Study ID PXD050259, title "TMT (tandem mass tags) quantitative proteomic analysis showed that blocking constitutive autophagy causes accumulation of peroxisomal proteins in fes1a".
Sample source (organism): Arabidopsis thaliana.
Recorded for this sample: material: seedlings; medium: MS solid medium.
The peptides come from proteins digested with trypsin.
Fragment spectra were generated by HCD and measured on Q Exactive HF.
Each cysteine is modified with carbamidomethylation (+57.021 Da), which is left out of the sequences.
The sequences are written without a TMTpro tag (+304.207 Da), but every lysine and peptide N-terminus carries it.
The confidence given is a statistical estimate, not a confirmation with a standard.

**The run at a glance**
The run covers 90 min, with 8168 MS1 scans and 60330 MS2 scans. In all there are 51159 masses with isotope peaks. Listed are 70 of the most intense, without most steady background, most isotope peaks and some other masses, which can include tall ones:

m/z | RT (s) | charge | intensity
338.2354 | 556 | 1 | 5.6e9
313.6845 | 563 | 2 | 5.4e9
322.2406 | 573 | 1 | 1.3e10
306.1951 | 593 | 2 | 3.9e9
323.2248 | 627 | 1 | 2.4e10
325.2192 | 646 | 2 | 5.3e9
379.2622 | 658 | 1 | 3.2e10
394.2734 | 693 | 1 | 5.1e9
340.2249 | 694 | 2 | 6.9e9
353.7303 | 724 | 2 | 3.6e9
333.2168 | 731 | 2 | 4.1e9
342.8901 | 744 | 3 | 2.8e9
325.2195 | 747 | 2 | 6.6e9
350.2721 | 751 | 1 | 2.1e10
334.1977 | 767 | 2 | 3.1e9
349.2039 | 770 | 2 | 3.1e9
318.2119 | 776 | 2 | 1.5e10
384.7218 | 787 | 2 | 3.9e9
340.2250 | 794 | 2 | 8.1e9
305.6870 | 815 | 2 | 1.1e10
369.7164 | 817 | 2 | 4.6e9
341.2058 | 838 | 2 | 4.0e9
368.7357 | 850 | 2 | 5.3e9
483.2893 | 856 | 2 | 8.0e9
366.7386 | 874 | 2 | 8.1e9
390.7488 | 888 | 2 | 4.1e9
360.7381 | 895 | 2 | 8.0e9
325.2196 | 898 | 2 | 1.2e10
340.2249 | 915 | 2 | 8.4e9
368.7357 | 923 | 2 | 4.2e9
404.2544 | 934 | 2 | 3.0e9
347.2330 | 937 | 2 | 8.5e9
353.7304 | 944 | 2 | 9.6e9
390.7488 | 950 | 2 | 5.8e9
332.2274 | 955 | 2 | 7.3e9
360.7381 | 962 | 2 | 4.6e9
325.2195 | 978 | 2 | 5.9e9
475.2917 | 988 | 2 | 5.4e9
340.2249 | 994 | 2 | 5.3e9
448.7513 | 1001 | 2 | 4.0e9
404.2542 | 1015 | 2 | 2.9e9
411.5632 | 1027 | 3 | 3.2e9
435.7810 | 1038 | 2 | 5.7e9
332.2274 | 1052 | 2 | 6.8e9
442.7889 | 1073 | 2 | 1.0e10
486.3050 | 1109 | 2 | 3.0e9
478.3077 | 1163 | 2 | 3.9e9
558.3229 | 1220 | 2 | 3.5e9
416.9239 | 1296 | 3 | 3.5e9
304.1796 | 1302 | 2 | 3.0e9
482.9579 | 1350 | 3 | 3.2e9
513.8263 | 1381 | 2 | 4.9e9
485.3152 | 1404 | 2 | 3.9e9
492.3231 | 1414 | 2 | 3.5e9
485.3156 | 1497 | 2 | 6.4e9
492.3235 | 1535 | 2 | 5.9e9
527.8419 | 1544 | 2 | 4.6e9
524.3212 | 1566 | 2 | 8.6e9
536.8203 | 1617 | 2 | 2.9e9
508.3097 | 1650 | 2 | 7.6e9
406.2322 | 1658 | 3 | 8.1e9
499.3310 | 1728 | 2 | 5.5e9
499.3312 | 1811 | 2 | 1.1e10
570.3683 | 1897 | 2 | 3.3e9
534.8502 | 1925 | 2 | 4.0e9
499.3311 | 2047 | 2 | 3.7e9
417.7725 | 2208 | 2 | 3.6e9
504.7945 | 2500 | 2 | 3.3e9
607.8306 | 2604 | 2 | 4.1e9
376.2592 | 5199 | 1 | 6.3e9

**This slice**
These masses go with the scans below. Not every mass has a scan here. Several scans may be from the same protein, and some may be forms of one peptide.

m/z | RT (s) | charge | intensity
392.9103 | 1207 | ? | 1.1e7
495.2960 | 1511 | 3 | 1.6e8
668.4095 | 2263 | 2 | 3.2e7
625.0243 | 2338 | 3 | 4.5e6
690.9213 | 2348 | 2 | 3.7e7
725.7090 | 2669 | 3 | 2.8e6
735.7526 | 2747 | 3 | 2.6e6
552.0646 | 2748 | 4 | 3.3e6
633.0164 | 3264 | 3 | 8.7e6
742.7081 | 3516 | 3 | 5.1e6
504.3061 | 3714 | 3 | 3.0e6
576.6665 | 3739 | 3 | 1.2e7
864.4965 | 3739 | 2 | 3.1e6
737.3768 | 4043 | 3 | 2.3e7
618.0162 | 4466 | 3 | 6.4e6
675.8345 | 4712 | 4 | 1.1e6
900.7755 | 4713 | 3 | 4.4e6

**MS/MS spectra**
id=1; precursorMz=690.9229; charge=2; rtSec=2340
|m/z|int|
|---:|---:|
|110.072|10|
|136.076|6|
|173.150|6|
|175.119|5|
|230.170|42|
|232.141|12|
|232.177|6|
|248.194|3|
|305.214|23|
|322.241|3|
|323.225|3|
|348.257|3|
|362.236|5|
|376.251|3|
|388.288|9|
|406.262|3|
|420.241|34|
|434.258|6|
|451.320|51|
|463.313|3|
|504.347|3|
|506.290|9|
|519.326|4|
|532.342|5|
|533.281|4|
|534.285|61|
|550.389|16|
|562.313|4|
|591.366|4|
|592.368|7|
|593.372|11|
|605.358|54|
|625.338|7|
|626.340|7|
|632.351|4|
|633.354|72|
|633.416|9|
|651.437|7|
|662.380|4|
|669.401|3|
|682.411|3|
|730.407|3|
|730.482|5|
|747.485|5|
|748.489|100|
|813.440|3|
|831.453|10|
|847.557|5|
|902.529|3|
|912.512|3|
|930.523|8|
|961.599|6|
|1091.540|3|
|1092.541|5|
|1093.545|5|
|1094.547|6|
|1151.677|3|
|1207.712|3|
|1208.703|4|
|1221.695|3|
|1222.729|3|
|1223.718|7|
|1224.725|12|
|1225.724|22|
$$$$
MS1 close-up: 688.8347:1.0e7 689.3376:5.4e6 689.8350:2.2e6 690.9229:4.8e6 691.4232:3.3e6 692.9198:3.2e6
Likeliest peptide: DNVPTVK
Assignment confidence: 99%
Annotation: y1 at 451.320; y2 at 550.389; y3 at 651.437; y4 at 748.489; y5 at 847.557; y6 at 961.599; b1 at 420.241; b2 at 534.285; b3 at 633.354; b4 at 730.407; b5 at 831.453; b6 at 930.523; y4-H2O at 730.482; b5-H2O at 813.440; b6-H2O at 912.512; a2 at 506.290; a3 at 605.358; a6 at 902.529; precursor-NH3 2+ at 682.411; cleaved tag at 305.214

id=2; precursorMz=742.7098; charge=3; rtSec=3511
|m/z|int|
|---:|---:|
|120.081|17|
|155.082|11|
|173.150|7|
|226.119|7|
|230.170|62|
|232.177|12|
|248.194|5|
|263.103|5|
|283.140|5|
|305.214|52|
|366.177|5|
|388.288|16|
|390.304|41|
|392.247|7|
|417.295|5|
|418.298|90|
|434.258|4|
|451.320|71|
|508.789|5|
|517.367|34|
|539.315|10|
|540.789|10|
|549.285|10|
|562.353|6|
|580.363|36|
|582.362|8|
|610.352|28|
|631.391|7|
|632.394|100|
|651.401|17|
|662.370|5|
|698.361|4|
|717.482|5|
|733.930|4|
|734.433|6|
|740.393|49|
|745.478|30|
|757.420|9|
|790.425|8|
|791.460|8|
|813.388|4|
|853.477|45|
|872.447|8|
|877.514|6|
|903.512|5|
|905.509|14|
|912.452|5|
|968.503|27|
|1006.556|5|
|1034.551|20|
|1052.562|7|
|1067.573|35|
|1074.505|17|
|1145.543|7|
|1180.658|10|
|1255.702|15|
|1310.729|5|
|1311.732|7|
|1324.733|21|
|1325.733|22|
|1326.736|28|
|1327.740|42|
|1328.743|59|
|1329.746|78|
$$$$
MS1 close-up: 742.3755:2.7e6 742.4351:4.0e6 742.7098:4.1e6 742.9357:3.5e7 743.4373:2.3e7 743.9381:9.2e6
Likeliest peptide: SFAFDSDAPGAGM[Oxidation]AEK via the M+1 peak
Assignment confidence: 98%
Annotation: y1 at 451.320; y2 at 580.363; y3 at 651.401; y8 2+ at 540.789; b1 at 392.247; b2 at 539.315; b3 at 610.352; b4 at 757.420; b5 at 872.447; b7 at 1074.505; b8 at 1145.543; y2-H2O at 562.353; y4-CH4SO at 734.433; y5-CH4SO at 791.460; y8-CH4SO 2+ at 508.789; a3 at 582.362; F immonium at 120.081; cleaved tag at 305.214

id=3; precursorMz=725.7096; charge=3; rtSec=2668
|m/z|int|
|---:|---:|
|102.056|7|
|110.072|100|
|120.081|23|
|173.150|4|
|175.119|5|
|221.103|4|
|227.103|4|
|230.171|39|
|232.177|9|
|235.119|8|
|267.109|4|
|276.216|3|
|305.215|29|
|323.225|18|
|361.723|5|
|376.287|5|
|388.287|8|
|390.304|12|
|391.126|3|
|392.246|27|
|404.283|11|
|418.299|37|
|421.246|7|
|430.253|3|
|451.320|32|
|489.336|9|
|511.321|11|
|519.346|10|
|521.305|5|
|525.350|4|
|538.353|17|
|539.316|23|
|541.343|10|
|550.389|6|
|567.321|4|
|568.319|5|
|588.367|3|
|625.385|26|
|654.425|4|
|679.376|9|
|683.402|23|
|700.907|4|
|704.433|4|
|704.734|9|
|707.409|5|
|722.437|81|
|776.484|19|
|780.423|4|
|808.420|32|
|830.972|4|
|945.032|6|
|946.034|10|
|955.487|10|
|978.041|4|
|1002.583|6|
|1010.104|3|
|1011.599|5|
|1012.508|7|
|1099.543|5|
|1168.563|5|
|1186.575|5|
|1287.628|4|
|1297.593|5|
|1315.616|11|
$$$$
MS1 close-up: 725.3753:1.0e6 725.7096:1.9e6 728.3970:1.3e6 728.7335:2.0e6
Likeliest peptide: ITCEFGSSEHPSSK via the M+1 peak
Assignment confidence: 99%
Annotation: y1 at 451.320; y2 at 538.353; y3 at 625.385; y4 at 722.437; y4 2+ at 361.723; y5 2+ at 430.253; b1 at 418.299; b2 at 519.346; b3 at 679.376; b4 at 808.420; b5 at 955.487; b6 at 1012.508; b7 at 1099.543; b8 at 1186.575; b9 at 1315.616; y4-H2O at 704.433; y5-H2O 2+ at 421.246; b8-H2O at 1168.563; a1 at 390.304; a4 at 780.423; a9 at 1287.628; int. HP at 235.119; int. EH at 267.109; int. TCE at 391.126; E immonium at 102.056; H immonium at 110.072; F immonium at 120.081; cleaved tag at 305.215

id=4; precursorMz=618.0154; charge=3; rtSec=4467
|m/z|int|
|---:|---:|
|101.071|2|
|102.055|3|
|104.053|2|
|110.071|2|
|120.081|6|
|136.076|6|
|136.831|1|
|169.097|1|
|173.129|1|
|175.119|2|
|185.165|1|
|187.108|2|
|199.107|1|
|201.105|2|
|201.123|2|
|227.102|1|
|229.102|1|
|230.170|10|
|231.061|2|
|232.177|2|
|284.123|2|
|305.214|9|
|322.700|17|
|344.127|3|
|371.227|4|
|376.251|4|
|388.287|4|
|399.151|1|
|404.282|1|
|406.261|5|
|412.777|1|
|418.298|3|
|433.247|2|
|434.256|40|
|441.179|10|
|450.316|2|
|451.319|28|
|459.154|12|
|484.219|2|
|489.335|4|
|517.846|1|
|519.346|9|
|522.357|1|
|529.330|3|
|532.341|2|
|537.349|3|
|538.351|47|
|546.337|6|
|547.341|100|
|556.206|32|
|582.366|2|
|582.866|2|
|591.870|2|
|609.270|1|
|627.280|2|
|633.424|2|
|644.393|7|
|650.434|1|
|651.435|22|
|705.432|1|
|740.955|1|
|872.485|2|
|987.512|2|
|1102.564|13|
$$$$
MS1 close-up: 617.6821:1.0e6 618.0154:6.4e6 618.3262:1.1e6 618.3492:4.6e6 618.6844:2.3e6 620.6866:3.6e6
Likeliest peptide: ELPPMDDVLSK
Assignment confidence: 99%
Annotation: y1 at 451.319; y2 at 538.351; y3 at 651.435; b1 at 434.256; b2 at 547.341; b3 at 644.393; b5 at 872.485; b6 at 987.512; y3-H2O at 633.424; b2-H2O at 529.330; a1 at 406.261; a2 at 519.346; int. LS-CO at 173.129; int. PM-CO at 201.105; int. LS at 201.123; int. PM at 229.102; int. DD at 231.061; int. PMD at 344.127; int. PPMD at 441.179; int. PMDD at 459.154; int. PPMDD at 556.206; E immonium at 102.055; M immonium at 104.053; cleaved tag at 305.214

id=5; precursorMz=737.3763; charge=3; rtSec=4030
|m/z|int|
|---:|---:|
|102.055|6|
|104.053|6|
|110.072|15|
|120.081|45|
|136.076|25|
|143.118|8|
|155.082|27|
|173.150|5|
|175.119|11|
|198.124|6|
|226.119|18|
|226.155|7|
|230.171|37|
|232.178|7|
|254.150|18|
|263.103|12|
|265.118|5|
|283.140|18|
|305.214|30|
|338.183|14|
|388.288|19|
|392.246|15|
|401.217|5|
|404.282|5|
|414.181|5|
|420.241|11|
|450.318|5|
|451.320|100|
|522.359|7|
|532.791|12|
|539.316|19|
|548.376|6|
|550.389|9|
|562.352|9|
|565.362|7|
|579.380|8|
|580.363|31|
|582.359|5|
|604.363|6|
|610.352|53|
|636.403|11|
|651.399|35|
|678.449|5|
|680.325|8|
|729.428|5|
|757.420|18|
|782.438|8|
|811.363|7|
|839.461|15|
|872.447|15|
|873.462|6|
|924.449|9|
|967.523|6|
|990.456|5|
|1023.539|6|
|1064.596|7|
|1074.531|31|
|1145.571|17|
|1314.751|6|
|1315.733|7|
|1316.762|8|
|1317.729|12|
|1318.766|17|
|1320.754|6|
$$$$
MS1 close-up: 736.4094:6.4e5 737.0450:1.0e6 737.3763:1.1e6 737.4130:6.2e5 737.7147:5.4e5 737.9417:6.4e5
Likeliest peptide: SFAFDSDAPGAGMAEK via the M+1 peak
Assignment confidence: 99%
Annotation: y1 at 451.320; y2 at 580.363; y3 at 651.399; y4 at 782.438; y5 at 839.461; y7 at 967.523; y8 2+ at 532.791; b1 at 392.246; b2 at 539.316; b3 at 610.352; b4 at 757.420; b5 at 872.447; y2-H2O at 562.352; a3 at 582.359; a4 at 729.428; int. PG at 155.082; int. APG at 226.119; int. FD at 263.103; int. PGAG at 283.140; int. PGAGM at 414.181; E immonium at 102.055; M immonium at 104.053; F immonium at 120.081; cleaved tag at 305.214

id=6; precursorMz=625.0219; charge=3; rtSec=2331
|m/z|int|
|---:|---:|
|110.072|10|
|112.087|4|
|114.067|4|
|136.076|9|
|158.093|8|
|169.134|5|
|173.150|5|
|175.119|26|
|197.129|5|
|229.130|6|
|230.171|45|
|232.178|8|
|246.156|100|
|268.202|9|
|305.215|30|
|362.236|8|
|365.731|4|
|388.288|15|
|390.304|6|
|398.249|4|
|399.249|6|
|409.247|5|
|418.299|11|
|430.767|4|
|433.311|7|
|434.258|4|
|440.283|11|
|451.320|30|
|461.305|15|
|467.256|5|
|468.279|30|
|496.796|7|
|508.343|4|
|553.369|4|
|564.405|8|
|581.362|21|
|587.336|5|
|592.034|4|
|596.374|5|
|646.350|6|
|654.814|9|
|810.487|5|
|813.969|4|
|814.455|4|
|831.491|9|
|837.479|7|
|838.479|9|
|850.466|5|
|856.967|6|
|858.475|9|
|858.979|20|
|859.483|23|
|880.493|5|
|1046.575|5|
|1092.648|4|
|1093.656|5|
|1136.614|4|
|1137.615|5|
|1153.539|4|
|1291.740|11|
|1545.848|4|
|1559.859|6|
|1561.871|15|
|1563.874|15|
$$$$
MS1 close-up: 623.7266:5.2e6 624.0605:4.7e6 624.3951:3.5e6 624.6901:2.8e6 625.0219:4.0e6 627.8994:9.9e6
Likeliest peptide: YLPSDKAQDAR via the M+1 peak
Assignment confidence: 99%
Annotation: y1 at 175.119; y2 at 246.156; y6 2+ at 496.796; y9 2+ at 646.350; b1 at 468.279; b2 at 581.362; y1-NH3 at 158.093; y2-NH3 at 229.130; a1 at 440.283; a2 at 553.369; R-NH3 immonium at 112.087; Y immonium at 136.076; cleaved tag at 305.215

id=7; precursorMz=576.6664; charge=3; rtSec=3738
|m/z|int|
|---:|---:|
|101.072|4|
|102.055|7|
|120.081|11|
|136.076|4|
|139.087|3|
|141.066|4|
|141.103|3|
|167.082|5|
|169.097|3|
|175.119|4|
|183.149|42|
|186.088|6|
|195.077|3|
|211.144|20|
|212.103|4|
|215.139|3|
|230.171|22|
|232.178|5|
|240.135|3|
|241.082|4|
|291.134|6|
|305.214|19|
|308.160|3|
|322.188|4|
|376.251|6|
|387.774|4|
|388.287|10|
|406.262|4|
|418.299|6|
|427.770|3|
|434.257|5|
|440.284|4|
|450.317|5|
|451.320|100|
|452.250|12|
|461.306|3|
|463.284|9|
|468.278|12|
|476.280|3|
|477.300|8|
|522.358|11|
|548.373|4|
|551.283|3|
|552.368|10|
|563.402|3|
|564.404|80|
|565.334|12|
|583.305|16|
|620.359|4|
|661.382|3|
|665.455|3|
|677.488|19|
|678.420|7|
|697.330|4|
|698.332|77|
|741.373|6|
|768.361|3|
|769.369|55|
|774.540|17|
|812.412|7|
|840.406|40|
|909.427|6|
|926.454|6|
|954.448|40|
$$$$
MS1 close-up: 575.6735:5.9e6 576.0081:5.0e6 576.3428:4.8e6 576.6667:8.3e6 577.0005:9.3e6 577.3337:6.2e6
Likeliest peptide: YDDAANPLLK
Assignment confidence: 99%
Annotation: y1 at 451.320; y2 at 564.404; y3 at 677.488; y4 at 774.540; y4 2+ at 387.774; b1 at 468.278; b2 at 583.305; b3 at 698.332; b4 at 769.369; b5 at 840.406; b6 at 954.448; a1 at 440.284; a4 at 741.373; a5 at 812.412; a6 at 926.454; int. PL-CO at 183.149; int. AN at 186.088; int. PL at 211.144; int. NP at 212.103; Y immonium at 136.076; cleaved tag at 305.214

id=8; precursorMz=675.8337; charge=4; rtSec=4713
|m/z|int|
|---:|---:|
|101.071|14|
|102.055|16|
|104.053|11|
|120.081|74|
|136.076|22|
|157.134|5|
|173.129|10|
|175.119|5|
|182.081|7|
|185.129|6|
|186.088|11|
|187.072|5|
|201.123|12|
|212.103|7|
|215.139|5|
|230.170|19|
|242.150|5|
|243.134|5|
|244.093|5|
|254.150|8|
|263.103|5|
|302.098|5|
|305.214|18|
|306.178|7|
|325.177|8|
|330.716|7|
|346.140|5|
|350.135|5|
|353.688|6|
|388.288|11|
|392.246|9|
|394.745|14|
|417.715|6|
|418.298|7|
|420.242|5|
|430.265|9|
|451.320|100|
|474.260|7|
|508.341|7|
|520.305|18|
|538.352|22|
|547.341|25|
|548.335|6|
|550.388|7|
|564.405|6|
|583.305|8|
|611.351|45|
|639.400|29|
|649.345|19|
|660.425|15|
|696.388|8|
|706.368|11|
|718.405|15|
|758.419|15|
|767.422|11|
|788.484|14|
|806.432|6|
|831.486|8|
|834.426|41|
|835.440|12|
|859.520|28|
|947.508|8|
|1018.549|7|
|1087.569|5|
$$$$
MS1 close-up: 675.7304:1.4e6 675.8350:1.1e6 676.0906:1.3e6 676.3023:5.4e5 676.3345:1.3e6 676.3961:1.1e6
Likeliest peptide: SQEGQLASLEDSFDMFCK
Assignment confidence: 99%
Annotation: y1 at 451.320; y2 at 611.351; y2 2+ at 306.178; y3 at 758.419; b1 at 392.246; b2 at 520.305; b3 at 649.345; b4 at 706.368; b5 at 834.426; b6 at 947.508; b7 at 1018.549; b8-H2O at 1087.569; a5 at 806.432; int. LA-CO at 157.134; int. SL-CO at 173.129; int. LA at 185.129; int. GQ at 186.088; int. EG at 187.072; int. SL at 201.123; int. LE-CO at 215.139; int. QL at 242.150; int. LE at 243.134; int. FD at 263.103; int. DSF at 350.135; Q immonium at 101.071; E immonium at 102.055; M immonium at 104.053; F immonium at 120.081; cleaved tag at 305.214
Probably mixed in: LEIQAIADDITSK (3+), giving y2 at 538.352; b2 at 547.341; y3 at 639.400; b3 at 660.425; b4 at 788.484; b5 at 859.520

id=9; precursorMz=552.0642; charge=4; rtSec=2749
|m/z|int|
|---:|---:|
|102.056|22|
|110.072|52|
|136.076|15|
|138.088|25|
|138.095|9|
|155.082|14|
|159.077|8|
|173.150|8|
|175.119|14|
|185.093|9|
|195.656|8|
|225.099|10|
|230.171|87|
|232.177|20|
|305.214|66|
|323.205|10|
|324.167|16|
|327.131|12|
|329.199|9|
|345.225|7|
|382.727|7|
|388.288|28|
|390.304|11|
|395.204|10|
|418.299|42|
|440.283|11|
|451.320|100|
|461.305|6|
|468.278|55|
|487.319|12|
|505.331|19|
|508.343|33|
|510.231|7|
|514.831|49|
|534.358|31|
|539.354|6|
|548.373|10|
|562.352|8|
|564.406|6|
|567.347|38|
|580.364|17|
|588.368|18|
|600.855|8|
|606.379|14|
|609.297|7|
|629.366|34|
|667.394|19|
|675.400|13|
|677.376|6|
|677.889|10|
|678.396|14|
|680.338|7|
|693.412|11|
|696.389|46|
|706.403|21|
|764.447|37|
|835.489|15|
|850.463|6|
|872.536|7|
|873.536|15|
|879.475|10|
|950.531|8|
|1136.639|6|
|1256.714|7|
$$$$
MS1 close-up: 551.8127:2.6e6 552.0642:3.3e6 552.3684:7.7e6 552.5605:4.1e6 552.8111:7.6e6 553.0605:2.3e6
Likeliest peptide: YVEPGPGGDPIRNPK via the M+1 peak
Assignment confidence: 99%
Annotation: y1 at 451.320; y2 at 548.373; y6 2+ at 514.831; y8 2+ at 600.855; y9 2+ at 629.366; y10 2+ at 677.889; y11 2+ at 706.403; b1 at 468.278; b2 at 567.347; b3 at 696.389; b5 at 850.463; a1 at 440.283; a2 at 539.354; int. PGGD at 327.131; E immonium at 102.056; Y immonium at 136.076; cleaved tag at 305.214; y10 2+ iso1 at 678.396

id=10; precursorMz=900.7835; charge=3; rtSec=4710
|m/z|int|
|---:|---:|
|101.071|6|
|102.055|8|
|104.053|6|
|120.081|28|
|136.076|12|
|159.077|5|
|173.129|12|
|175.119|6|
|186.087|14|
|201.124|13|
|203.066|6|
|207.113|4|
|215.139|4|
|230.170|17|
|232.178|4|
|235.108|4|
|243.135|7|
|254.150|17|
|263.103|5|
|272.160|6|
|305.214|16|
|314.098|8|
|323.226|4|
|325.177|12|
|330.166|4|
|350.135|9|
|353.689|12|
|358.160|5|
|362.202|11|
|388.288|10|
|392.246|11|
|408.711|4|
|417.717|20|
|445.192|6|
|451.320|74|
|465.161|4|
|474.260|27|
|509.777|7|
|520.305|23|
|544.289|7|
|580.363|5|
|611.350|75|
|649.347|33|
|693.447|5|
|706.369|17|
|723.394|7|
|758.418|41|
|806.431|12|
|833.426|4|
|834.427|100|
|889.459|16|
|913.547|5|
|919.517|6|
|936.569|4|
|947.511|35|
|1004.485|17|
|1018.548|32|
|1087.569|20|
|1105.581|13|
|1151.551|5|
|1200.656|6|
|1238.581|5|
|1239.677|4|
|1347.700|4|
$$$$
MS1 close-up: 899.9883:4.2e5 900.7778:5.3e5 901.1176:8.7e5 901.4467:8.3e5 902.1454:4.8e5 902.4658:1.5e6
The same neutral mass as scan 8, at another charge and at about the same time. The peaks in common include that scan's b3, b4, b5, b6, b7, y1, y2 and y3.
Likeliest peptide: SQEGQLASLEDSFDMFCK
Assignment confidence: 90%
Annotation: y1 at 451.320; y2 at 611.350; y3 at 758.418; y4 at 889.459; y5 at 1004.485; y6 at 1151.551; y7 at 1238.581; b1 at 392.246; b2 at 520.305; b3 at 649.347; b4 at 706.369; b5 at 834.427; b6 at 947.511; b7 at 1018.548; b8 at 1105.581; b10 at 1347.700; b8-H2O at 1087.569; b9-H2O at 1200.656; a5 at 806.431; a6 at 919.517; int. AS at 159.077; int. SL-CO at 173.129; int. GQ at 186.087; int. SL at 201.124; int. DS at 203.066; int. SF-CO at 207.113; int. LE-CO at 215.139; int. SF at 235.108; int. LE at 243.135; int. LAS-H2O at 254.150; int. FD at 263.103; int. LAS at 272.160; int. SLE at 330.166; int. DSF at 350.135; int. LED at 358.160; int. SLED at 445.192; int. DSFD at 465.161; Q immonium at 101.071; E immonium at 102.055; M immonium at 104.053; F immonium at 120.081; cleaved tag at 305.214

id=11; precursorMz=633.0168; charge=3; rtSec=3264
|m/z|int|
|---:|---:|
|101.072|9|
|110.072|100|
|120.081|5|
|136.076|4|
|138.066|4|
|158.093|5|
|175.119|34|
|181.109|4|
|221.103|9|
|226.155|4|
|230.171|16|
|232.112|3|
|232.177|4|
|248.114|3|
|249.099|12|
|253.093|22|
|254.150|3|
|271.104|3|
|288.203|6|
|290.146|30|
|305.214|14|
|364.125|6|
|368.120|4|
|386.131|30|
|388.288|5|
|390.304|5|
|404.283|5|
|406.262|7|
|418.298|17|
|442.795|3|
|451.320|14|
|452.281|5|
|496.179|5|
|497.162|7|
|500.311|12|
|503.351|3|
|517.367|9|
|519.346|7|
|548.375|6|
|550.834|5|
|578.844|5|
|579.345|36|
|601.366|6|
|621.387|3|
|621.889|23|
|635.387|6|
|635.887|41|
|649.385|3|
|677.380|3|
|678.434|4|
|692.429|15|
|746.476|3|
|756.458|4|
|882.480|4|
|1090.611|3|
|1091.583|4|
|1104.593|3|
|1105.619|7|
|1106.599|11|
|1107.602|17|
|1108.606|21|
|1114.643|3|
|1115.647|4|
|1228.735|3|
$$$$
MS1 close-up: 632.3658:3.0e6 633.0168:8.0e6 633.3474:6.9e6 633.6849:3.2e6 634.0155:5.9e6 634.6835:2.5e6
Likeliest peptide: FKDTGLLQHDN[Deamidated]
Assignment confidence: 98%
Annotation: y3 at 386.131; b1 at 452.281; b2 2+ at 442.795; b3 2+ at 500.311; b4 2+ at 550.834; b5 2+ at 579.345; b6 2+ at 635.887; b7 2+ at 692.429; b8 2+ at 756.458; y3-H2O at 368.120; y4-H2O at 496.179; y4-NH3 at 497.162; int. KDT at 649.385; Q immonium at 101.072; H immonium at 110.072; F immonium at 120.081; cleaved tag at 305.214

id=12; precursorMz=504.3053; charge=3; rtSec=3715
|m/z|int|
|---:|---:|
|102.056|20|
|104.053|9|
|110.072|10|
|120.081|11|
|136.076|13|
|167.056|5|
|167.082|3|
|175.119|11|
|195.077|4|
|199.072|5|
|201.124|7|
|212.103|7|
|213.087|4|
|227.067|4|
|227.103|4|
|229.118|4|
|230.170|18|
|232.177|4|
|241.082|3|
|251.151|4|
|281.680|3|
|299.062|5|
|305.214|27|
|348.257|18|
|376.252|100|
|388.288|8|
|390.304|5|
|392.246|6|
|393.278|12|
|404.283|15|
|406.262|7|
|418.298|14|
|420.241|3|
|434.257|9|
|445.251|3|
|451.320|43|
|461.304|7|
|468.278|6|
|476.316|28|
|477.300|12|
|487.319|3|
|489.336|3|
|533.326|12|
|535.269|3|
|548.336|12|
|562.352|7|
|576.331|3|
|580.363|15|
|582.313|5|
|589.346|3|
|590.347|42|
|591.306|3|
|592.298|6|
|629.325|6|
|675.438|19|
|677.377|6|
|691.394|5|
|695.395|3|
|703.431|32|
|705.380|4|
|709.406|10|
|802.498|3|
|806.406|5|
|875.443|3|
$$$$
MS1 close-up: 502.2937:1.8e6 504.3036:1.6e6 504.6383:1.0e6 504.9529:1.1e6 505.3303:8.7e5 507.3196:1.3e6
Likeliest peptide: IDGLVEEK
Assignment confidence: 99%
Annotation: y1 at 451.320; y2 at 580.363; y3 at 709.406; b1 at 418.298; b2 at 533.326; b3 at 590.347; b4 at 703.431; b5 at 802.498; y2-H2O 2+ at 281.680; y3-H2O at 691.394; a1 at 390.304; a3 at 562.352; a4 at 675.438; E immonium at 102.056; cleaved tag at 305.214

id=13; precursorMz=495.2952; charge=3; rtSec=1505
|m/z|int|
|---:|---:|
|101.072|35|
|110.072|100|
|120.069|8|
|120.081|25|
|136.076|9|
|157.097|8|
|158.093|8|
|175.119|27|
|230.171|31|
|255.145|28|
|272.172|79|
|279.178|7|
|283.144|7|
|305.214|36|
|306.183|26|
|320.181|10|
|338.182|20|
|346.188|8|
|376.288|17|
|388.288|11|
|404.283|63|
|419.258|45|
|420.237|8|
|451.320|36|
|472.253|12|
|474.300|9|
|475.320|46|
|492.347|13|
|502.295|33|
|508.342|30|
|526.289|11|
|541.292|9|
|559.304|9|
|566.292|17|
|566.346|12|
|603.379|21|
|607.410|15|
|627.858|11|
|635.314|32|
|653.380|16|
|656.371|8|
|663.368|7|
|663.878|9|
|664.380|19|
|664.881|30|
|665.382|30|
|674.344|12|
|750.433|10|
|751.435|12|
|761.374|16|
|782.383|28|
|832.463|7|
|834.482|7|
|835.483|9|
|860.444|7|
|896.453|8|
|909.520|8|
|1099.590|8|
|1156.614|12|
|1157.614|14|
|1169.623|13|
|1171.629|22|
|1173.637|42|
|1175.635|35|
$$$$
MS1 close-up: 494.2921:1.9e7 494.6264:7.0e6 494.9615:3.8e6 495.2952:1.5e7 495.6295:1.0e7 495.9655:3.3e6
Likeliest peptide: DRDSVVGK
Assignment confidence: 90%
Annotation: y1 at 451.320; y2 at 508.342; y3 at 607.410; b1 at 420.237; b3 2+ at 346.188; b3-NH3 at 674.344; b4-NH3 at 761.374; b5-NH3 at 860.444; cleaved tag at 305.214

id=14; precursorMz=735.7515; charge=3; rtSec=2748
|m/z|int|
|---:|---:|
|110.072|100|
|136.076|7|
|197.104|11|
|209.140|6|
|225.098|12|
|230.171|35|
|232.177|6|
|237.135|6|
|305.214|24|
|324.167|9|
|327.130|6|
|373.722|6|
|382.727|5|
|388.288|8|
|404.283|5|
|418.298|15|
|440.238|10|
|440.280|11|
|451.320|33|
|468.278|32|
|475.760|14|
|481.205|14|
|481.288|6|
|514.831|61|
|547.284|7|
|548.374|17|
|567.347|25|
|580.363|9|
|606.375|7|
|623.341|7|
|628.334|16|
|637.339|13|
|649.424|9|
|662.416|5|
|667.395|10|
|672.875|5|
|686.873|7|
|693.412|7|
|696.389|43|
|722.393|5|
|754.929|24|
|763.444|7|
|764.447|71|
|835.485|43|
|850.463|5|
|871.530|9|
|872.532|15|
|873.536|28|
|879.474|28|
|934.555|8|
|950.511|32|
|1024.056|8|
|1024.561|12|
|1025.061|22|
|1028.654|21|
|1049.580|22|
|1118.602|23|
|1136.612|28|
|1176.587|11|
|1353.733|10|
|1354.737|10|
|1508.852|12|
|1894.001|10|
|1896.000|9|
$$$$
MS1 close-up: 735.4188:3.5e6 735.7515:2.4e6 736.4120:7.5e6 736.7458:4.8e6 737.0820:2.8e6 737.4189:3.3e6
Likeliest peptide: YVEPGPGGDPIRNPK via the M+1 peak
Assignment confidence: 99%
Annotation: y1 at 451.320; y2 at 548.374; y3 at 662.416; y6 at 1028.654; y6 2+ at 514.831; y12 at 1508.852; y12 2+ at 754.929; b1 at 468.278; b2 at 567.347; b3 at 696.389; b5 at 850.463; b9 at 1176.587; a1 at 440.280; int. PGGD at 327.130; int. PGPGGD at 481.205; int. PIRN at 481.288; Y immonium at 136.076; cleaved tag at 305.214

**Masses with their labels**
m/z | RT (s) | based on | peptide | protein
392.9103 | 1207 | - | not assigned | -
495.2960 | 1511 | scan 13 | DRDSVVGK | CHLH
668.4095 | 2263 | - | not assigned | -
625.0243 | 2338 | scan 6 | YLPSDKAQDAR via the M+1 peak | CHLH
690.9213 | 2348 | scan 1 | DNVPTVK | CHLH
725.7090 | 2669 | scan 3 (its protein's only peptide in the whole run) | ITCEFGSSEHPSSK via the M+1 peak | SCPL26 (rests on one peptide)
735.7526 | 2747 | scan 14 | YVEPGPGGDPIRNPK via the M+1 peak | CHLH
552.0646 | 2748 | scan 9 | YVEPGPGGDPIRNPK via the M+1 peak | CHLH
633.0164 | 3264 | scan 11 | FKDTGLLQHDN[Deamidated] | SOT16
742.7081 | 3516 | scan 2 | SFAFDSDAPGAGM[Oxidation]AEK via the M+1 peak | CHLH
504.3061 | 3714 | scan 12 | IDGLVEEK | SOT16
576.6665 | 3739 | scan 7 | YDDAANPLLK | SOT16
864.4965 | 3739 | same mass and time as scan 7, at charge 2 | YDDAANPLLK | SOT16
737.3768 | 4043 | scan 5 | SFAFDSDAPGAGMAEK via the M+1 peak | CHLH
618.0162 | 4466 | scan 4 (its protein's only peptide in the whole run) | ELPPMDDVLSK | LPA1 (rests on one peptide)
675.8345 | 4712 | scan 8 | SQEGQLASLEDSFDMFCK | SOT16
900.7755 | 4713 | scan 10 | SQEGQLASLEDSFDMFCK | SOT16

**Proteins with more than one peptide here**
- Scans 1, 2, 5, 6, 9, 13 and 14: 5 peptides of Magnesium-chelatase subunit ChlH, chloroplastic (CHLH, Q9FNB0). These scans cover residues 73-79, 227-237, 788-795, 966-980 and 1178-1193 of its 1381 residues.
- Scans 7, 8, 10, 11 and 12: 4 peptides of Cytosolic sulfotransferase 16 (SOT16, Q9C9D0). These scans cover residues 100-109, 183-200 and 320-338 of its 338 residues.